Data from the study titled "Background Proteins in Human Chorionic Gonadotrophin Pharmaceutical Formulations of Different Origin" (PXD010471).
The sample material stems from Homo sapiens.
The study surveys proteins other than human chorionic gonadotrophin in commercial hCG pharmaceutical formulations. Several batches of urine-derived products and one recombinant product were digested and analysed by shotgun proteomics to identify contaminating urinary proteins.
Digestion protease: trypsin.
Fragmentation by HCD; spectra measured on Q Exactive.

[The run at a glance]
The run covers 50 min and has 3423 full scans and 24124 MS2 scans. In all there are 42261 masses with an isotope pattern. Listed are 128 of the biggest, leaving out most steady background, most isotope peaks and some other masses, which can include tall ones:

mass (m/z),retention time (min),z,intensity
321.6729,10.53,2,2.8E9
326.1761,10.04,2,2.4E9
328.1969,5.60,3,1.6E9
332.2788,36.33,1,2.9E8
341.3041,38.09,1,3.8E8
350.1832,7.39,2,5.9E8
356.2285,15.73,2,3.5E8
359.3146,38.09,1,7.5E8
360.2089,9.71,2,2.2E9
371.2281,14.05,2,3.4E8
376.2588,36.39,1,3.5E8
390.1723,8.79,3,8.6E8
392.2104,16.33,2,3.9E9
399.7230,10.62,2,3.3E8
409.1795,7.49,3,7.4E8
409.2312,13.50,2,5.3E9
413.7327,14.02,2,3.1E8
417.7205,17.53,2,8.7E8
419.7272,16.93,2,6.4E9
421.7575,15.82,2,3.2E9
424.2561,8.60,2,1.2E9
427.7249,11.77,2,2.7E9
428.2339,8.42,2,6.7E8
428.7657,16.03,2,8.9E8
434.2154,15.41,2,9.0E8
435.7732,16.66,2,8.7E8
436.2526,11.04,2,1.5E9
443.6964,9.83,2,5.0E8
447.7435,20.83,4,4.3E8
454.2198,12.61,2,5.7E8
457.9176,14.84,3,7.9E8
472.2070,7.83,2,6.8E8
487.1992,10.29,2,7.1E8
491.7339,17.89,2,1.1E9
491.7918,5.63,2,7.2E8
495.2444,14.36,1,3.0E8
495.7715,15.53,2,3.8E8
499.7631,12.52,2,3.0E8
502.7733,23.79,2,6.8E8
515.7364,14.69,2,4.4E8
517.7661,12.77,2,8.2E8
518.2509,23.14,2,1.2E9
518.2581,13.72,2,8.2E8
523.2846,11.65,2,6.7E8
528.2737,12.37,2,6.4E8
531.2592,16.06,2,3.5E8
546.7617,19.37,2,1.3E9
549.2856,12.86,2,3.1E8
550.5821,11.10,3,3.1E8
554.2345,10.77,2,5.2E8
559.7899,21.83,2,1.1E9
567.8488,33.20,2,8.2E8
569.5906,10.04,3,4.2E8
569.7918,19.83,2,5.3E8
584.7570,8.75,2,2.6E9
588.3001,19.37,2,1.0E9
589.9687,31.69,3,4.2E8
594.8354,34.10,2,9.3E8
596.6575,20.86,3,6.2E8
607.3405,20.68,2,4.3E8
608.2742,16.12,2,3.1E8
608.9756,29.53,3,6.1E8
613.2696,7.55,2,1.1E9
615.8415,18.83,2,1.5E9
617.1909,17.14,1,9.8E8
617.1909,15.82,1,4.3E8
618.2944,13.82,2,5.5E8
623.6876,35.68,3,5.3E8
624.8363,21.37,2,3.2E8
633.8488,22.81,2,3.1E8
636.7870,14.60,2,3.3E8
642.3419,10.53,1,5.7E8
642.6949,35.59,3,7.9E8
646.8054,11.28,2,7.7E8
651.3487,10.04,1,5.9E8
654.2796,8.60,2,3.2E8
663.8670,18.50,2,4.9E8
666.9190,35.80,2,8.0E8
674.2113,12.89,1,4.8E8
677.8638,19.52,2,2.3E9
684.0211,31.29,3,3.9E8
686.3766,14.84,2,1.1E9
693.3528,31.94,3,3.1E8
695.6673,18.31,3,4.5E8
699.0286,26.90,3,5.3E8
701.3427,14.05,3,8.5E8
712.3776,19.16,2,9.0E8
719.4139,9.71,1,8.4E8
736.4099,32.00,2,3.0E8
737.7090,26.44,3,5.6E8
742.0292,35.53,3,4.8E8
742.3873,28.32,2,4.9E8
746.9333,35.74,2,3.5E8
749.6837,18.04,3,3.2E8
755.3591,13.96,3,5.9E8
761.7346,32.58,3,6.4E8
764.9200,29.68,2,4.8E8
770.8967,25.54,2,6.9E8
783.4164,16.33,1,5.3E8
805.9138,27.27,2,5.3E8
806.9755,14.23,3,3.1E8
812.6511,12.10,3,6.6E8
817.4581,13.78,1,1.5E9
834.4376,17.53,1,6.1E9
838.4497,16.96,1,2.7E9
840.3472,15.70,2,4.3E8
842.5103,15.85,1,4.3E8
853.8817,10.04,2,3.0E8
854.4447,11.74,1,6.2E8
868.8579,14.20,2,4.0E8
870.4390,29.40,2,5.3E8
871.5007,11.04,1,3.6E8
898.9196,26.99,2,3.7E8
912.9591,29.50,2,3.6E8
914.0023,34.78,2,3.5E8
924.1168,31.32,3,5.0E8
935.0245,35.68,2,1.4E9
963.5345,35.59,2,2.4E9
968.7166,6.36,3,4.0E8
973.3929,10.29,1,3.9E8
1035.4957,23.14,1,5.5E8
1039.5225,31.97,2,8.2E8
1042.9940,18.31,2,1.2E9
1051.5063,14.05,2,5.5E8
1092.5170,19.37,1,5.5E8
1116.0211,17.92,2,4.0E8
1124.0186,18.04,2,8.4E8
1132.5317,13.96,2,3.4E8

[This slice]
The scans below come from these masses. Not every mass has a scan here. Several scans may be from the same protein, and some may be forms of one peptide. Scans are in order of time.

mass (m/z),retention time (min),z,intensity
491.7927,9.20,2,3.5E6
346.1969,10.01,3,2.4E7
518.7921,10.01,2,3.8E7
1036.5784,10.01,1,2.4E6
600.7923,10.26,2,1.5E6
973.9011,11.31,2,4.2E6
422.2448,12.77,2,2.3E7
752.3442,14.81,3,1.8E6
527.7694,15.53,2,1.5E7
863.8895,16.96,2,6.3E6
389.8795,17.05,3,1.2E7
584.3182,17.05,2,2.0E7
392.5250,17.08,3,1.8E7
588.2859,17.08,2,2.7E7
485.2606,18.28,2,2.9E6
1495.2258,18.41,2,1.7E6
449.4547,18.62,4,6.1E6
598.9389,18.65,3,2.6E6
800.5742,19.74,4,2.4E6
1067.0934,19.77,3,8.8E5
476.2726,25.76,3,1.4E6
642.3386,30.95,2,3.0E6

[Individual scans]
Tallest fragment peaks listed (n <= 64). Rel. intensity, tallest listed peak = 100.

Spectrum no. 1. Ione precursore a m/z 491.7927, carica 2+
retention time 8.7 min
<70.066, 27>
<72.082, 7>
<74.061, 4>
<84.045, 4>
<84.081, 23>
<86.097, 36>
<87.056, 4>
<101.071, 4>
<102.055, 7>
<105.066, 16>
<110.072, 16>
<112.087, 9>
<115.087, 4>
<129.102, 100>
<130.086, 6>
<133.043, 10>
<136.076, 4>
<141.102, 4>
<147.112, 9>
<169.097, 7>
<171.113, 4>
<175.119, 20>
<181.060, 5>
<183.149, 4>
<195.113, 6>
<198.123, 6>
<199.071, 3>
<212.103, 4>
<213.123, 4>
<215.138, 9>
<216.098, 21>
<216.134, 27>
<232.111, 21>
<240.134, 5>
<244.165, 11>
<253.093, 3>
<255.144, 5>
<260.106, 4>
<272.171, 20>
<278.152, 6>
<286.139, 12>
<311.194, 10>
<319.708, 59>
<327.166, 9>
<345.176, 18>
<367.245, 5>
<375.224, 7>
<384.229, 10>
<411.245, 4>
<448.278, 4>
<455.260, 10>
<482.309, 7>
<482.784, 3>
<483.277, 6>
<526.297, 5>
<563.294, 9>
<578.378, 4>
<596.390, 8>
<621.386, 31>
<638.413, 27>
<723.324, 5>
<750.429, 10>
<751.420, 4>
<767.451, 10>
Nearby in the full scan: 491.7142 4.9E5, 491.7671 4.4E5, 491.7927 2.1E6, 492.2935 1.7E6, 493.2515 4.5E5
Possible sequences:
#1 GLSSRIPPR [0.95]
Fragment annotation: 70.066: imm. P | 86.097: imm. L/I | 112.087: imm. R-NH3 | 171.113: b2 | 175.119: y1 | 240.134: b3-H2O | 255.144: y2-NH3 | 272.171: y2 | 311.194: y5-NH3 2+ | 319.708: y5 2+ | 327.166: b4-H2O | 345.176: b4 | 367.245: internal-RIP | 482.309: y4 | 482.784: precursor-H2O 2+ | 483.277: precursor-NH3 2+ | 621.386: y5-NH3 | 638.413: y5

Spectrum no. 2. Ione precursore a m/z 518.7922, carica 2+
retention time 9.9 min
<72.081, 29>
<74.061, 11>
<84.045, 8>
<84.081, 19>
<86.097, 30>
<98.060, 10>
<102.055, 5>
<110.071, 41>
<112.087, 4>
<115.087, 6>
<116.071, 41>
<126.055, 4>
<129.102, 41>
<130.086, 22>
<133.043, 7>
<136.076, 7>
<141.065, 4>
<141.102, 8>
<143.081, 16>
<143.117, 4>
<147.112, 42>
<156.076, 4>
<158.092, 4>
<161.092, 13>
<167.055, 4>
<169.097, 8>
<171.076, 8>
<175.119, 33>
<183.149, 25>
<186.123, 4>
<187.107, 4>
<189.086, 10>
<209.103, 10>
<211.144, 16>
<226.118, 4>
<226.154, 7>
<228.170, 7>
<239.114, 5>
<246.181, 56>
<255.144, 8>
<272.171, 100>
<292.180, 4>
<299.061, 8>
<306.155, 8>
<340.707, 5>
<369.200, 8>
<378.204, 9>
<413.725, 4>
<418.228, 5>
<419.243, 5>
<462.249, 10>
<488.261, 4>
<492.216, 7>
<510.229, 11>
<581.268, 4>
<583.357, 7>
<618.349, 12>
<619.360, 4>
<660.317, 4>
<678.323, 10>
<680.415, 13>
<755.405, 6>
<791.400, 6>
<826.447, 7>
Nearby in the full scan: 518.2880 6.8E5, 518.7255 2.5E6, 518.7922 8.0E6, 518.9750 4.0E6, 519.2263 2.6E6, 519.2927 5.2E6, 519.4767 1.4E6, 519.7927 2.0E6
Possible sequences:
#1 LPAHTVGDVK [0.99]
Fragment annotation: 72.081: imm. V | 74.061: imm. T | 84.081: imm. K-NH3 | 86.097: imm. L/I | 110.071: imm. H | 129.102: y1-H2O | 130.086: y1-NH3 | 147.112: y1 | 183.149: a2 | 211.144: b2 | 228.170: y2-H2O | 246.181: y2 | 306.155: internal-PAH | 369.200: y7-H2O 2+ | 378.204: y7 2+ | 413.725: y8 2+ | 418.228: y4 | 419.243: b4 | 462.249: y9 2+ | 618.349: y6 | 619.360: b6 | 755.405: y7 | 791.400: b8 | 826.447: y8

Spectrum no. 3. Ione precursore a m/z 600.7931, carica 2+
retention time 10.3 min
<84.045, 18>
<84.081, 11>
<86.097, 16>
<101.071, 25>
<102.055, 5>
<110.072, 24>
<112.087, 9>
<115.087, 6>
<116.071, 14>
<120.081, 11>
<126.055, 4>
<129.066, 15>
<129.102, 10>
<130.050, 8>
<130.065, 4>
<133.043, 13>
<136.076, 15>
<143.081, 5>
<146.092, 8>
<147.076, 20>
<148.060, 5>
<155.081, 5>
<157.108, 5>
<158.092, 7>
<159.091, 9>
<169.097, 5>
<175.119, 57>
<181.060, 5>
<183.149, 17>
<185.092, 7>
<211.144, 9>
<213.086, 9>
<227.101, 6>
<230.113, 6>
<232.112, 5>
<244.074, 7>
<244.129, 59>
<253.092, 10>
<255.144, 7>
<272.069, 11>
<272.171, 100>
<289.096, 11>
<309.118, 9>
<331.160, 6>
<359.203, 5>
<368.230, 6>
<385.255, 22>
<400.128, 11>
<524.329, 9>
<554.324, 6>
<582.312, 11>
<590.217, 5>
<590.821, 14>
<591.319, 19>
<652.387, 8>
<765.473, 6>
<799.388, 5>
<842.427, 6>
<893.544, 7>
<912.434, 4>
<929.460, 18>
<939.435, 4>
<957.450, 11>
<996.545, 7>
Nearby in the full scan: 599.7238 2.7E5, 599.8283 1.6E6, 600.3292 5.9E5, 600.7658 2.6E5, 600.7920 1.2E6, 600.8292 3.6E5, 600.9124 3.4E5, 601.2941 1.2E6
Possible sequences:
#1 RPSSQGWASPQ [0.80]
#2 another sequence or form [0.20]
Fragment annotation: 84.045: imm. Q-NH3 | 101.071: imm. Q | 112.087: imm. R-NH3 | 129.066: y1-H2O | 130.050: y1-NH3 | 147.076: y1 | 159.091: imm. W | 227.101: y2-NH3 | 244.129: y2 | 331.160: y3 | 799.388: b7 | 929.460: a9 | 939.435: b9-H2O | 957.450: b9

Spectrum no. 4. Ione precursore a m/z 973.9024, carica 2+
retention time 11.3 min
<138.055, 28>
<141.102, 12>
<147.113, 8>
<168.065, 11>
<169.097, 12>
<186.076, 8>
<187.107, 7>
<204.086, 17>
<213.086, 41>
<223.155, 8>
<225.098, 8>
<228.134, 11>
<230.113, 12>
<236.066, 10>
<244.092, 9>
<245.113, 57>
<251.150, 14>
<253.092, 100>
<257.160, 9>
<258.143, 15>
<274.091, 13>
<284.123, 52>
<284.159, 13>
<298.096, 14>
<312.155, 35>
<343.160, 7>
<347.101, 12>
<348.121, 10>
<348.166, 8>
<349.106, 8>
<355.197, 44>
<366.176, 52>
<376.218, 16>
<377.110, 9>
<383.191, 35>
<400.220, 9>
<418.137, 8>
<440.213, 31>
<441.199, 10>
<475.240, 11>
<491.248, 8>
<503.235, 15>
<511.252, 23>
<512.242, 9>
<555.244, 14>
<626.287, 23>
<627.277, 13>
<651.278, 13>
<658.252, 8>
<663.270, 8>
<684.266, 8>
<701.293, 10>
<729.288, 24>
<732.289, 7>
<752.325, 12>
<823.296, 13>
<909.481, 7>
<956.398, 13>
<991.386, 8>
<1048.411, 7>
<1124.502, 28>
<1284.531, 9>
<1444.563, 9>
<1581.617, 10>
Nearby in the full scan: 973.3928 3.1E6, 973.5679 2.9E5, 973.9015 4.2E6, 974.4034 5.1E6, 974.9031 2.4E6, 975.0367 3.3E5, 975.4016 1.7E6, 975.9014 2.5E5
Possible sequences:
#1 DHIHC(cam)C(cam)PAGFTC(cam)DTQK [0.99]
Fragment annotation: 147.113: y1 | 225.098: a2 | 253.092: b2 | 257.160: y2-H2O | 258.143: y2-NH3 | 348.166: b3-H2O | 366.176: b3 | 376.218: y3 | 377.110: internal-TC(cam)D | 475.240: a4 | 491.248: y4 | 503.235: b4 | 651.278: y5 | 663.270: b5 | 752.325: y6 | 823.296: b6 | 991.386: b8 | 1048.411: b9 | 1124.502: y10 | 1284.531: y11 | 1444.563: y12 | 1581.617: y13

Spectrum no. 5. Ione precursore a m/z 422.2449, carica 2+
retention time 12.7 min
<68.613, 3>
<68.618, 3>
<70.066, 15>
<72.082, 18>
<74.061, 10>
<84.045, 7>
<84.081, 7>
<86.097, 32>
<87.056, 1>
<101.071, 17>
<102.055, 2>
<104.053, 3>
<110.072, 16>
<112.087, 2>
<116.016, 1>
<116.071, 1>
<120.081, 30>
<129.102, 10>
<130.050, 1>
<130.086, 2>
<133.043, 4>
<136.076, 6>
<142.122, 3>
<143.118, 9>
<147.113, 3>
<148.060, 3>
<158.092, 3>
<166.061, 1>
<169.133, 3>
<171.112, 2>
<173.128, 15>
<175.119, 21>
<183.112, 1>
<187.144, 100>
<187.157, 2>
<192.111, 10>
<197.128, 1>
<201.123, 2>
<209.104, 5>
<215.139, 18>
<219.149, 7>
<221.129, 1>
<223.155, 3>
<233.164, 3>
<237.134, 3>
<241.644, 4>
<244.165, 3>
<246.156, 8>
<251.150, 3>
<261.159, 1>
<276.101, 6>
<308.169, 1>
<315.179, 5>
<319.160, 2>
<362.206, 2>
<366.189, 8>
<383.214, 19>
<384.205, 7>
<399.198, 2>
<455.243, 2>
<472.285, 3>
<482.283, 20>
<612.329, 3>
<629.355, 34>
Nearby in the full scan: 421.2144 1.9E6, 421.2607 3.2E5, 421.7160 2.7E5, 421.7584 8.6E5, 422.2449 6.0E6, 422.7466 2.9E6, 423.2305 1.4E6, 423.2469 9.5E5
Possible sequences:
#1 TLFVHAR [0.98]
Fragment annotation: 72.082: imm. V | 74.061: a1 | 86.097: imm. L/I | 110.072: imm. H | 112.087: imm. R-NH3 | 120.081: imm. F | 158.092: y1-NH3 | 175.119: y1 | 187.144: a2 | 197.128: b2-H2O | 209.104: internal-HA | 215.139: b2 | 233.164: internal-LF-CO | 237.134: internal-VH | 241.644: y4 2+ | 246.156: y2 | 261.159: internal-LF | 308.169: internal-VHA | 315.179: y5 2+ | 362.206: b3 | 366.189: y3-NH3 | 383.214: y3 | 384.205: internal-FVH | 455.243: internal-FVHA | 482.283: y4 | 612.329: y5-NH3 | 629.355: y5

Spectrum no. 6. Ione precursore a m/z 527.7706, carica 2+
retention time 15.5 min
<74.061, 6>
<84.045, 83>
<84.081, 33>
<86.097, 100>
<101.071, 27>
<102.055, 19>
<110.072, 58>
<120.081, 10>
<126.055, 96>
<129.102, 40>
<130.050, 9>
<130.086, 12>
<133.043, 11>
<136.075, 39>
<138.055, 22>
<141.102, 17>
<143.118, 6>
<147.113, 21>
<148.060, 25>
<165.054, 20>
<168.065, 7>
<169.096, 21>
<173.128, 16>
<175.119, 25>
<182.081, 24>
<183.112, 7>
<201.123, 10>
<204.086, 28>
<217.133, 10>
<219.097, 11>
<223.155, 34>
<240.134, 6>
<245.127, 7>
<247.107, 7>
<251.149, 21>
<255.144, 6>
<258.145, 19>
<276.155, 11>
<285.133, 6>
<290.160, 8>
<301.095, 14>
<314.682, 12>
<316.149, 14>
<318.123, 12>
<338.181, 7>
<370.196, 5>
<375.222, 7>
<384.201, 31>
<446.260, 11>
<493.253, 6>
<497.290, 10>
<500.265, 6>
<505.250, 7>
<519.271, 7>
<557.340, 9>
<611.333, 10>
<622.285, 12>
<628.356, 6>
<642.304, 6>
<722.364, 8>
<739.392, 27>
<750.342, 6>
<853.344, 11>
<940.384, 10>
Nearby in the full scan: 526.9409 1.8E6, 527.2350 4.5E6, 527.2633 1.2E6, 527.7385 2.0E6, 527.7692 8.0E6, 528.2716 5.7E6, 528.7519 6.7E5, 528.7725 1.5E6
Possible sequences:
#1 VFHINQPAE [0.99]
Fragment annotation: 84.045: imm. E-H2O | 86.097: imm. L/I | 101.071: imm. Q | 102.055: imm. E | 110.072: imm. H | 120.081: imm. F | 130.050: y1-H2O | 148.060: y1 | 219.097: y2 | 316.149: y3 | 370.196: b6 2+ | 384.201: b3 | 493.253: internal-HINQ | 497.290: b4 | 611.333: b5 | 722.364: b6-NH3 | 739.392: b6

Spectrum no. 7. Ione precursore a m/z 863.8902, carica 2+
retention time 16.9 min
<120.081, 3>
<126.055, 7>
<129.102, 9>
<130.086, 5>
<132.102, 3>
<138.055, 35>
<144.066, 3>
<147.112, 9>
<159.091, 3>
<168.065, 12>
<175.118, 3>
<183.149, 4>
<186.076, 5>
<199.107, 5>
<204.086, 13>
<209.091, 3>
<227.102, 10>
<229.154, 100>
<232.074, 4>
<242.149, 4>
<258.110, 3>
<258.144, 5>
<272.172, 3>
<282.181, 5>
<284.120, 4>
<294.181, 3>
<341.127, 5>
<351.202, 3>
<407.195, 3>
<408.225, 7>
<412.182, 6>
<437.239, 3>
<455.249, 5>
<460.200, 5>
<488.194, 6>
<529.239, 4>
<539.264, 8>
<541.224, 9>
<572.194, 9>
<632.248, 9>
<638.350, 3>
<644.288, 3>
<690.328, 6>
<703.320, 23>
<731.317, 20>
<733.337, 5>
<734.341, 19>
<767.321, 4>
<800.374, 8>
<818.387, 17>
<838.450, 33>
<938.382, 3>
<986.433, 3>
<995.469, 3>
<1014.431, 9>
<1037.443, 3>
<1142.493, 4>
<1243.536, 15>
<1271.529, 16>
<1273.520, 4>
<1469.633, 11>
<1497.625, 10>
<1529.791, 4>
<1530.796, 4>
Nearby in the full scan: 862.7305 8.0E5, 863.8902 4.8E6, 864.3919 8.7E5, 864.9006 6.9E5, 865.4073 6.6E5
Possible sequences:
#1 TC(cam)EQGPHQVPWMEK [0.65]
#2 another sequence or form [0.35]
Fragment annotation: 129.102: y1-H2O | 130.086: y1-NH3 | 147.112: y1 | 159.091: imm. W | 258.144: y2-H2O | 407.195: y3 | 690.328: y5 | 733.337: y12 2+ | 938.382: b8 | 1037.443: b9

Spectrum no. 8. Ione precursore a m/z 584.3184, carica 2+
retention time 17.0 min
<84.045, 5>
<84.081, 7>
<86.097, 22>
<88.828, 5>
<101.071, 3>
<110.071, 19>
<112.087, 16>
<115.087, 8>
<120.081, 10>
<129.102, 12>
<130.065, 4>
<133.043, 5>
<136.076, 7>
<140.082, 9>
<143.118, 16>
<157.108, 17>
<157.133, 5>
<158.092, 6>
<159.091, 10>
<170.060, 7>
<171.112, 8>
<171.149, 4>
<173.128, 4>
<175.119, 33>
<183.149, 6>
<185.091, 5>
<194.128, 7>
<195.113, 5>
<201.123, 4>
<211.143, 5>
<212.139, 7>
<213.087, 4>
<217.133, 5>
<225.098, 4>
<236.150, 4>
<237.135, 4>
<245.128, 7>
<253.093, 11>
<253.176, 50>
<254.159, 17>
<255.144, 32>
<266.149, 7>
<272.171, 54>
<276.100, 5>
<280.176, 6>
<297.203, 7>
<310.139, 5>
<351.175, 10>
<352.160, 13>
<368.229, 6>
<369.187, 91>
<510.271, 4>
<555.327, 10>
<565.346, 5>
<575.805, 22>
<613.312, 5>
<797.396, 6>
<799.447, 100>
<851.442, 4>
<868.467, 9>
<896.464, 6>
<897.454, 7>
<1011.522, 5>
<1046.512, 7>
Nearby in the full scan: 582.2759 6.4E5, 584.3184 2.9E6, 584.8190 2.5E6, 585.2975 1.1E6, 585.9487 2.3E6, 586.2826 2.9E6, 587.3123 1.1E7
Possible sequences:
#1 RPDPFPSVPR [0.99]
Fragment annotation: 112.087: imm. R-NH3 | 120.081: imm. F | 157.108: y1-H2O | 158.092: y1-NH3 | 175.119: y1 | 185.091: internal-PS | 213.087: internal-PD | 217.133: internal-PF-CO | 236.150: b2-H2O | 237.135: b2-NH3 | 245.128: internal-PF | 254.159: b2 | 255.144: y2-NH3 | 272.171: y2 | 310.139: internal-PDP | 351.175: b3-H2O | 352.160: b3-NH3 | 369.187: b3 | 555.327: y5 | 575.805: precursor-NH3 2+ | 613.312: b5 | 797.396: b7 | 799.447: y7 | 868.467: a8 | 896.464: b8 | 897.454: y8-NH3 | 1011.522: y9

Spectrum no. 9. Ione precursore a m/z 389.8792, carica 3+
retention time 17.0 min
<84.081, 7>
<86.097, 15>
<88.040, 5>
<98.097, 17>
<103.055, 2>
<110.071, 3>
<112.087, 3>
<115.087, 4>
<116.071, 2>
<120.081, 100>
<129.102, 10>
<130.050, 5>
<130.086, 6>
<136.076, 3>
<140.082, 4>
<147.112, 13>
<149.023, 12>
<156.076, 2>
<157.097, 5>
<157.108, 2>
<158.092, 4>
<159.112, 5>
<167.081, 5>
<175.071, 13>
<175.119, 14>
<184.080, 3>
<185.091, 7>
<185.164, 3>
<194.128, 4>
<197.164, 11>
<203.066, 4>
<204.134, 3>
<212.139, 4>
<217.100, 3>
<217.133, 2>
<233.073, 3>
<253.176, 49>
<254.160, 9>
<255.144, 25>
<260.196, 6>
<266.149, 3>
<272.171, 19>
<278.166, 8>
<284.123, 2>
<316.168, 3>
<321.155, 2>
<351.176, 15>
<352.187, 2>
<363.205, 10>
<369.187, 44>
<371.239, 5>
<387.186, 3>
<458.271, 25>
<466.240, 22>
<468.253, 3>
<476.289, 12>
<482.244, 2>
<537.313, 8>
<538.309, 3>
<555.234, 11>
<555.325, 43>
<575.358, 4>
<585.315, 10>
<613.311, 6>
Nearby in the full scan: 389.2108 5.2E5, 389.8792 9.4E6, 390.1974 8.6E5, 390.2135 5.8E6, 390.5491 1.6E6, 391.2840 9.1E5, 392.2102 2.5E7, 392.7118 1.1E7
Same neutral mass as scan 8, at another charge and at about the same time. Recurring here: scan 8's b2, b3, b5, y1, y2 and y5.
Possible sequences:
#1 RPDPFPSVPR [0.99]
Fragment annotation: 88.040: imm. D | 112.087: imm. R-NH3 | 120.081: imm. F | 157.097: internal-PS-CO | 157.108: y1-H2O | 158.092: y1-NH3 | 167.081: internal-PS-H2O | 175.119: y1 | 185.091: internal-PS | 254.160: b2 | 255.144: y2-NH3 | 272.171: y2 | 278.166: y5 2+ | 351.176: b3-H2O | 369.187: b3 | 371.239: y3 | 458.271: y4 | 466.240: b4 | 537.313: y5-H2O | 555.325: y5 | 585.315: a5 | 613.311: b5

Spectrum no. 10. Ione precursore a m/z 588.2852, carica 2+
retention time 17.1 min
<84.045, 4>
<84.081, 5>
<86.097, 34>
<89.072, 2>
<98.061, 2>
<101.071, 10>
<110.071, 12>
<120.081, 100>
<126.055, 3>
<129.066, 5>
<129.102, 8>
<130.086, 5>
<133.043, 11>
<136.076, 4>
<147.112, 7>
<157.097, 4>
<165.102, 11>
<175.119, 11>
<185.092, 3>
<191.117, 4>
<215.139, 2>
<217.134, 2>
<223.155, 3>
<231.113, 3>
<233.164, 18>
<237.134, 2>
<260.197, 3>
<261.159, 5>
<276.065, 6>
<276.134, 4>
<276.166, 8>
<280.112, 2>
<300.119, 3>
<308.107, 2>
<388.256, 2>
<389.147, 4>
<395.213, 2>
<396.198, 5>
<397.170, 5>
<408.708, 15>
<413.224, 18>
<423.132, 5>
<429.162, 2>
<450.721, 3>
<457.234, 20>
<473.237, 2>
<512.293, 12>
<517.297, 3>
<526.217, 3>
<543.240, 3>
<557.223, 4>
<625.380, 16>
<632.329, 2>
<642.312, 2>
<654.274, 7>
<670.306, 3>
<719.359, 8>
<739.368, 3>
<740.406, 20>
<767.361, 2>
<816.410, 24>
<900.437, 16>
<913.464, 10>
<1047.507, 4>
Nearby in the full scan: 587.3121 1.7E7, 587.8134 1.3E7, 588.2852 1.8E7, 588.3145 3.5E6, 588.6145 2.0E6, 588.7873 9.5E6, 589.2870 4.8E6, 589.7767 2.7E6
Possible sequences:
#1 GAFC(cam)DLVHTR [0.99]
Fragment annotation: 86.097: imm. L/I | 101.071: a2 | 110.071: imm. H | 120.081: imm. F | 129.066: b2 | 133.043: imm. C(cam) | 175.119: y1 | 237.134: internal-VH | 276.065: internal-C(cam)D | 276.134: b3 | 276.166: y2 | 280.112: internal-FC(cam)-CO | 308.107: internal-FC(cam) | 389.147: internal-C(cam)DL | 395.213: y3-H2O | 396.198: y3-NH3 | 413.224: y3 | 423.132: internal-FC(cam)D | 450.721: y7 2+ | 512.293: y4 | 625.380: y5 | 740.406: y6 | 900.437: y7 | 1047.507: y8

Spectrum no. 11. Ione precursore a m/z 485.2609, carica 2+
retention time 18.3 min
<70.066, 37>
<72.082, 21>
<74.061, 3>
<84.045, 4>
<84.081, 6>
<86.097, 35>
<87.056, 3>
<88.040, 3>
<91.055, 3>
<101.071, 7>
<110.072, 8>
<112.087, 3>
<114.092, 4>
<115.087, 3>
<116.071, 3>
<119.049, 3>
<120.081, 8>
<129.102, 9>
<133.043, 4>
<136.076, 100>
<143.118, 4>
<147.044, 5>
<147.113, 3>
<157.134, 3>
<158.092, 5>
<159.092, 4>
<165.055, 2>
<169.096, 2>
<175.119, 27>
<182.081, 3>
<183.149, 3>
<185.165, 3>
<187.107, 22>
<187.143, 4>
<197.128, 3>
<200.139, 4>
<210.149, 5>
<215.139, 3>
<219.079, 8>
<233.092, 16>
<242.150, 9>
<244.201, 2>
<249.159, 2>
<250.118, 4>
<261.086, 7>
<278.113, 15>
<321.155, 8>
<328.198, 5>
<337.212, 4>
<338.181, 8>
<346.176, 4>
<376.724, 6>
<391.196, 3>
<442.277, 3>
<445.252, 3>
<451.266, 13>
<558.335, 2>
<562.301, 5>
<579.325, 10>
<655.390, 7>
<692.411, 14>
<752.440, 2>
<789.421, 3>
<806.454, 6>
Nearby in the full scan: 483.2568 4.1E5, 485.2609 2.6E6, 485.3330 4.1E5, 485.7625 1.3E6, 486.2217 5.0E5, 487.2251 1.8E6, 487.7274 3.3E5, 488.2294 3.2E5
Possible sequences:
#1 YNLQIYR [0.99]
Fragment annotation: 84.045: imm. Q-NH3 | 86.097: imm. L/I | 87.056: imm. N | 101.071: imm. Q | 112.087: imm. R-NH3 | 136.076: imm. Y | 158.092: y1-NH3 | 175.119: y1 | 242.150: internal-LQ | 250.118: a2 | 261.086: b2-NH3 | 278.113: b2 | 321.155: y2-NH3 | 338.181: y2 | 391.196: b3 | 451.266: y3 | 562.301: y4-NH3 | 579.325: y4 | 692.411: y5 | 789.421: y6-NH3 | 806.454: y6

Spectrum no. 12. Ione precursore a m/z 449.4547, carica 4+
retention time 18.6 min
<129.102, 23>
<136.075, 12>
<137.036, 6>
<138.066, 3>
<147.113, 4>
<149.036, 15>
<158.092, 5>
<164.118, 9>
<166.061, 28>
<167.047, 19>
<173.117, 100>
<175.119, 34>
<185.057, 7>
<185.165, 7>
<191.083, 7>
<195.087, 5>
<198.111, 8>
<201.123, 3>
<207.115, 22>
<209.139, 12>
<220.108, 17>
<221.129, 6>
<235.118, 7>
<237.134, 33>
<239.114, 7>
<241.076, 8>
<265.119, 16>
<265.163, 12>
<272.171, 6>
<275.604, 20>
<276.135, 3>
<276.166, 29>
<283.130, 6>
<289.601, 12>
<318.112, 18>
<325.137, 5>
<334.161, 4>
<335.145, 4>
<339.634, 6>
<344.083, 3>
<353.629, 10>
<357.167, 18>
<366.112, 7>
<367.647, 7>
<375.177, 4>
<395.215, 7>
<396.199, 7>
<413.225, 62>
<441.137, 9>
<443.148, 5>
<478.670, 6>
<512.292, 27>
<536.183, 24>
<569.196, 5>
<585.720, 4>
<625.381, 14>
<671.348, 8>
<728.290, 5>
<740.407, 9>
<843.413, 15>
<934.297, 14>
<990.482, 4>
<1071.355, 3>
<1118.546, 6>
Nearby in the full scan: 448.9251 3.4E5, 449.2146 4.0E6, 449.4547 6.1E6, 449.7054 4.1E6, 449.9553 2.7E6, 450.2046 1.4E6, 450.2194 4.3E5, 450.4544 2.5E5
Compared with scan 10, this peptide measures about 619.23 Da heavier. Recurring here: scan 10's y1, y2, y3, y4, y5 and y6.
Possible sequences:
#1 VHCCPHGAFCDLVHTR [0.99]
Fragment annotation: 158.092: y1-NH3 | 175.119: y1 | 198.111: y3-H2O 2+ | 207.115: y3 2+ | 209.139: a2 | 237.134: b2 | 276.135: internal-GAF | 276.166: y2 | 344.083: internal-HCC | 366.112: internal-FCD | 367.647: b7 2+ | 395.215: y3-H2O | 396.199: y3-NH3 | 413.225: y3 | 441.137: internal-HCCP | 443.148: b4 | 512.292: y4 | 585.720: b11 2+ | 625.381: y5 | 740.407: y6 | 843.413: y7 | 990.482: y8 | 1118.546: y10

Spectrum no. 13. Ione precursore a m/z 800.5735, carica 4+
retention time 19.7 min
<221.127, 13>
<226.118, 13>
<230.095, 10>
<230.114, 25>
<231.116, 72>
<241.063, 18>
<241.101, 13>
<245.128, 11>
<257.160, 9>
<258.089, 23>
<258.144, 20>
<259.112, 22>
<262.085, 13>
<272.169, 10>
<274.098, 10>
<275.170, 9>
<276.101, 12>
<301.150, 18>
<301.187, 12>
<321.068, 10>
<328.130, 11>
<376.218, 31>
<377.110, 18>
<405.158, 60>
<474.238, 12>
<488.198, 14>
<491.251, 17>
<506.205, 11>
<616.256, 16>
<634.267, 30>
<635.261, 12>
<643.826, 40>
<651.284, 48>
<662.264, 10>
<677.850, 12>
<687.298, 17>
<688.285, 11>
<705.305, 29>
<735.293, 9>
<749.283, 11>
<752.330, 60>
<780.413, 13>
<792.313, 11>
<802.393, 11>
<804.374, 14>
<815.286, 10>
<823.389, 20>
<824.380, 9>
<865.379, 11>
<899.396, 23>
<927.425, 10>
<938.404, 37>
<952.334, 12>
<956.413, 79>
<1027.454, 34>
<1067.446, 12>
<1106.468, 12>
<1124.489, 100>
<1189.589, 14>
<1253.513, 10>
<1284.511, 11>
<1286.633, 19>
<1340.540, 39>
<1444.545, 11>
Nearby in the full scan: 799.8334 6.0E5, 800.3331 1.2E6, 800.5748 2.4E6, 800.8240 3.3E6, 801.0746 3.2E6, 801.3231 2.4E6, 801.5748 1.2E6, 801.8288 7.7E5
Relative to scan 4, this peptide measures about 1252.47 Da heavier. The peaks in common include that scan's y3, y4, y5, y6, y10, y11 and y12.
Possible sequences:
#1 C(cam)PFTQAVC(cam)C(cam)EDHIHC(cam)C(cam)PAGFTC(cam)DTQK [0.99]
Fragment annotation: 226.118: internal-PAG | 230.095: a2 | 230.114: internal-TQ | 245.128: internal-PF | 257.160: y2-H2O | 258.089: b2 | 258.144: y2-NH3 | 262.085: internal-TC(cam) | 275.170: y2 | 301.150: internal-TQA | 321.068: internal-C(cam)C(cam) | 376.218: y3 | 377.110: internal-TC(cam)D | 405.158: b3 | 488.198: b4-H2O | 491.251: y4 | 506.205: b4 | 616.256: b5-H2O | 634.267: b5 | 651.284: y5 | 687.298: b6-H2O | 688.285: b6-NH3 | 705.305: b6 | 735.293: y6-NH3 | 752.330: y6 | 804.374: b7 | 899.396: y7 | 938.404: y8-H2O | 956.413: y8 | 1027.454: y9 | 1124.489: y10 | 1284.511: y11 | 1444.545: y12

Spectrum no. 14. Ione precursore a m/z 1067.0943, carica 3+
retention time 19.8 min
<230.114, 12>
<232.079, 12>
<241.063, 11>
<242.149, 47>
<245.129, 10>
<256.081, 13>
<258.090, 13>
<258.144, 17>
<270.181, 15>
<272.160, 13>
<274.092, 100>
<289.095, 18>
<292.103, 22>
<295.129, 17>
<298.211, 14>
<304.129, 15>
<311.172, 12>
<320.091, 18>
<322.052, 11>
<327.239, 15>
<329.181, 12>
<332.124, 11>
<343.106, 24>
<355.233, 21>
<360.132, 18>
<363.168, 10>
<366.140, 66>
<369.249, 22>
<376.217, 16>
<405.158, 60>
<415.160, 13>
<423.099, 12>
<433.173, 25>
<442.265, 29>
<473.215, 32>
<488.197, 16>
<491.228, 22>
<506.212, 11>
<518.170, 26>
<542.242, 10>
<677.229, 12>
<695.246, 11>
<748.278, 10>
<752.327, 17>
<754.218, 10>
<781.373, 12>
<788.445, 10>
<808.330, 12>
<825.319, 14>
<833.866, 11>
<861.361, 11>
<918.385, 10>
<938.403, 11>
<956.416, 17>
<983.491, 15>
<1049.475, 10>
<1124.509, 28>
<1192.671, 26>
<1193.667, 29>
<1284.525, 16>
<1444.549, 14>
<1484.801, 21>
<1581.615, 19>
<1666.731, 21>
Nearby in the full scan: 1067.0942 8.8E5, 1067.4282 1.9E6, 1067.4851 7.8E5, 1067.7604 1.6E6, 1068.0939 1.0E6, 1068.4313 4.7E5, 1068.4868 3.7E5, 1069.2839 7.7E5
Same neutral mass as scan 13, in a different charge state and at about the same time. Shared peaks include that scan's b3, b4, y3, y6, y8, y10, y11 and y12.
Possible sequences:
#1 C(cam)PFTQAVC(cam)C(cam)EDHIHC(cam)C(cam)PAGFTC(cam)DTQK [0.90]
Fragment annotation: 258.090: b2 | 258.144: y2-NH3 | 376.217: y3 | 405.158: b3 | 488.197: b4-H2O | 506.212: b4 | 752.327: y6 | 938.403: y8-H2O | 956.416: y8 | 1124.509: y10 | 1284.525: y11 | 1444.549: y12 | 1581.615: y13

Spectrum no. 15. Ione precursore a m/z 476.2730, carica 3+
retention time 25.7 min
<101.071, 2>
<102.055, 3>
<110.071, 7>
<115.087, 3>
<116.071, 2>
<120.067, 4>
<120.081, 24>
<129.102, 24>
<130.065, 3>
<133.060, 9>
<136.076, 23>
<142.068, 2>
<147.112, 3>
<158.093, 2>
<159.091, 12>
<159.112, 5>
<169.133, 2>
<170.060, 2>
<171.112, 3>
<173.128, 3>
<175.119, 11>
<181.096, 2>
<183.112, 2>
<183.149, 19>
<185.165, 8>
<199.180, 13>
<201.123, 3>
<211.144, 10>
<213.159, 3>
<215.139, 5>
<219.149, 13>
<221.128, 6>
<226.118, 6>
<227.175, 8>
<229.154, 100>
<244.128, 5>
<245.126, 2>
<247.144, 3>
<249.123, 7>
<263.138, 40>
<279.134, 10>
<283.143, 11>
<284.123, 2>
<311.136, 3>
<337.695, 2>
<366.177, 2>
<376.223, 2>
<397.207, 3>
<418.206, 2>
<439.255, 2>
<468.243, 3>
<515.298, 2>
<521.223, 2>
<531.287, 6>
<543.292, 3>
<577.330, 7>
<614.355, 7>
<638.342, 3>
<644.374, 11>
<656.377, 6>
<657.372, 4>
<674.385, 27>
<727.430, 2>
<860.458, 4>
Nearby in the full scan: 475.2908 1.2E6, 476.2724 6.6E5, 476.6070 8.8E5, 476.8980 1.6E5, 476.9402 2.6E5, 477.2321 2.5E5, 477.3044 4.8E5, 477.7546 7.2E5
Possible sequences:
#1 PLLDKWPTTLSR [0.99]
Fragment annotation: 158.093: y1-NH3 | 159.091: imm. W | 175.119: y1 | 183.149: a2 | 211.144: b2 | 245.126: y2-NH3 | 337.695: y6 2+ | 439.255: b4 | 543.292: y9-H2O 2+ | 577.330: y5 | 656.377: y6-H2O | 674.385: y6 | 860.458: y7

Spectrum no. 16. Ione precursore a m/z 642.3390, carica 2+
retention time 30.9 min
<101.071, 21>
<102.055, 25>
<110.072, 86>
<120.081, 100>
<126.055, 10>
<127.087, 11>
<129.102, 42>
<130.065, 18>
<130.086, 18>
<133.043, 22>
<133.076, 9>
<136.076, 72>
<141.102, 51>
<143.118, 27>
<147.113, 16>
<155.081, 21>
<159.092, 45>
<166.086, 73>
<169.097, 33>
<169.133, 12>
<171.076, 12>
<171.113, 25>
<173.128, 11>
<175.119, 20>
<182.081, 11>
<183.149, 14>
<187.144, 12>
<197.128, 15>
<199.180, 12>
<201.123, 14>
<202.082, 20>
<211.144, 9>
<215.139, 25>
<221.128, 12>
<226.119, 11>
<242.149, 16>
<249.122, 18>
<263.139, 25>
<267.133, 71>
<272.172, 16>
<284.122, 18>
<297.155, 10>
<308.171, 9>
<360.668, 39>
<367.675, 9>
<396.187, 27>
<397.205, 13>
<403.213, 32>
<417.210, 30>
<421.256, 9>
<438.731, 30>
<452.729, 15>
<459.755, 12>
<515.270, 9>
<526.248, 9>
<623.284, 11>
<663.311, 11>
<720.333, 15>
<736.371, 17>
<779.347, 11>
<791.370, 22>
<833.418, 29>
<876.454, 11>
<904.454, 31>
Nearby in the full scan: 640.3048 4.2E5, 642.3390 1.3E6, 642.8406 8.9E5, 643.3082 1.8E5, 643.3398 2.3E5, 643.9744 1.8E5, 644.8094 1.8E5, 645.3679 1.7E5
Possible sequences:
#1 APGELEHGLITF [0.99]
Fragment annotation: 102.055: imm. E | 110.072: imm. H | 120.081: imm. F | 141.102: a2 | 166.086: y1 | 169.097: b2 | 226.119: b3 | 249.122: y2-H2O | 267.133: y2 | 284.122: internal-PGE | 308.171: internal-HGL | 367.675: b7 2+ | 396.187: b8 2+ | 397.205: internal-PGEL | 421.256: internal-HGLI | 452.729: b9 2+ | 526.248: internal-PGELE | 663.311: internal-PGELEH | 791.370: b8 | 876.454: a9 | 904.454: b9

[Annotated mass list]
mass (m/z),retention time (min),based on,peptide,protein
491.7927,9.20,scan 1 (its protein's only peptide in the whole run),GLSSRIPPR,PRRC2B (rests on one peptide)
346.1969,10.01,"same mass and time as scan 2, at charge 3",LPAHTVGDVK,GRN
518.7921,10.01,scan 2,LPAHTVGDVK,GRN
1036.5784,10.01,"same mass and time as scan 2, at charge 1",LPAHTVGDVK,GRN
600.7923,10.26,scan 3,RPSSQGWASPQ (uncertain),"ADAMTSL4, if the peptide is right"
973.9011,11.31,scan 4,DHIHC(cam)C(cam)PAGFTC(cam)DTQK,GRN
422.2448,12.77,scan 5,TLFVHAR,CDH13
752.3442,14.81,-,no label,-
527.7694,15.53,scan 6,VFHINQPAE,CDH13
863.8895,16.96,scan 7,TC(cam)EQGPHQVPWMEK (uncertain),"GRN, if the peptide is right"
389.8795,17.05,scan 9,RPDPFPSVPR,ADAMTSL4
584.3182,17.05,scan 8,RPDPFPSVPR,ADAMTSL4
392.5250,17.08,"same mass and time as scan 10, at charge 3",GAFC(cam)DLVHTR,GRN
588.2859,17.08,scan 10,GAFC(cam)DLVHTR,GRN
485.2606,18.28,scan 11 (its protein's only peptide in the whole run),YNLQIYR,CD84 (rests on one peptide)
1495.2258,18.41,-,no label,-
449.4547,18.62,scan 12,VHCCPHGAFCDLVHTR,GRN
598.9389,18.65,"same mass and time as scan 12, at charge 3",VHCCPHGAFCDLVHTR,GRN
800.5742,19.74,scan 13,C(cam)PFTQAVC(cam)C(cam)EDHIHC(cam)C(cam)PAGFTC(cam)DTQK,GRN
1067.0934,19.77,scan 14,C(cam)PFTQAVC(cam)C(cam)EDHIHC(cam)C(cam)PAGFTC(cam)DTQK,GRN
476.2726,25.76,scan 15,PLLDKWPTTLSR,GRN
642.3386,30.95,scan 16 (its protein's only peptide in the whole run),APGELEHGLITF,MASP1 (or a close relative) (rests on one peptide)

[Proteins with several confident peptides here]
- Scans 2, 4, 10, 12, 13, 14 and 15: 6 peptides of Progranulin (GRN, P28799). These scans cover residues 44-55, 162-177, 274-283 and 307-332 of its 593 residues. Scan 7 may belong here too.
- Scans 5 and 6: 2 peptides of Cadherin-13 (CDH13, P55290). These scans cover residues 35-43 and 93-99 of its 713 residues.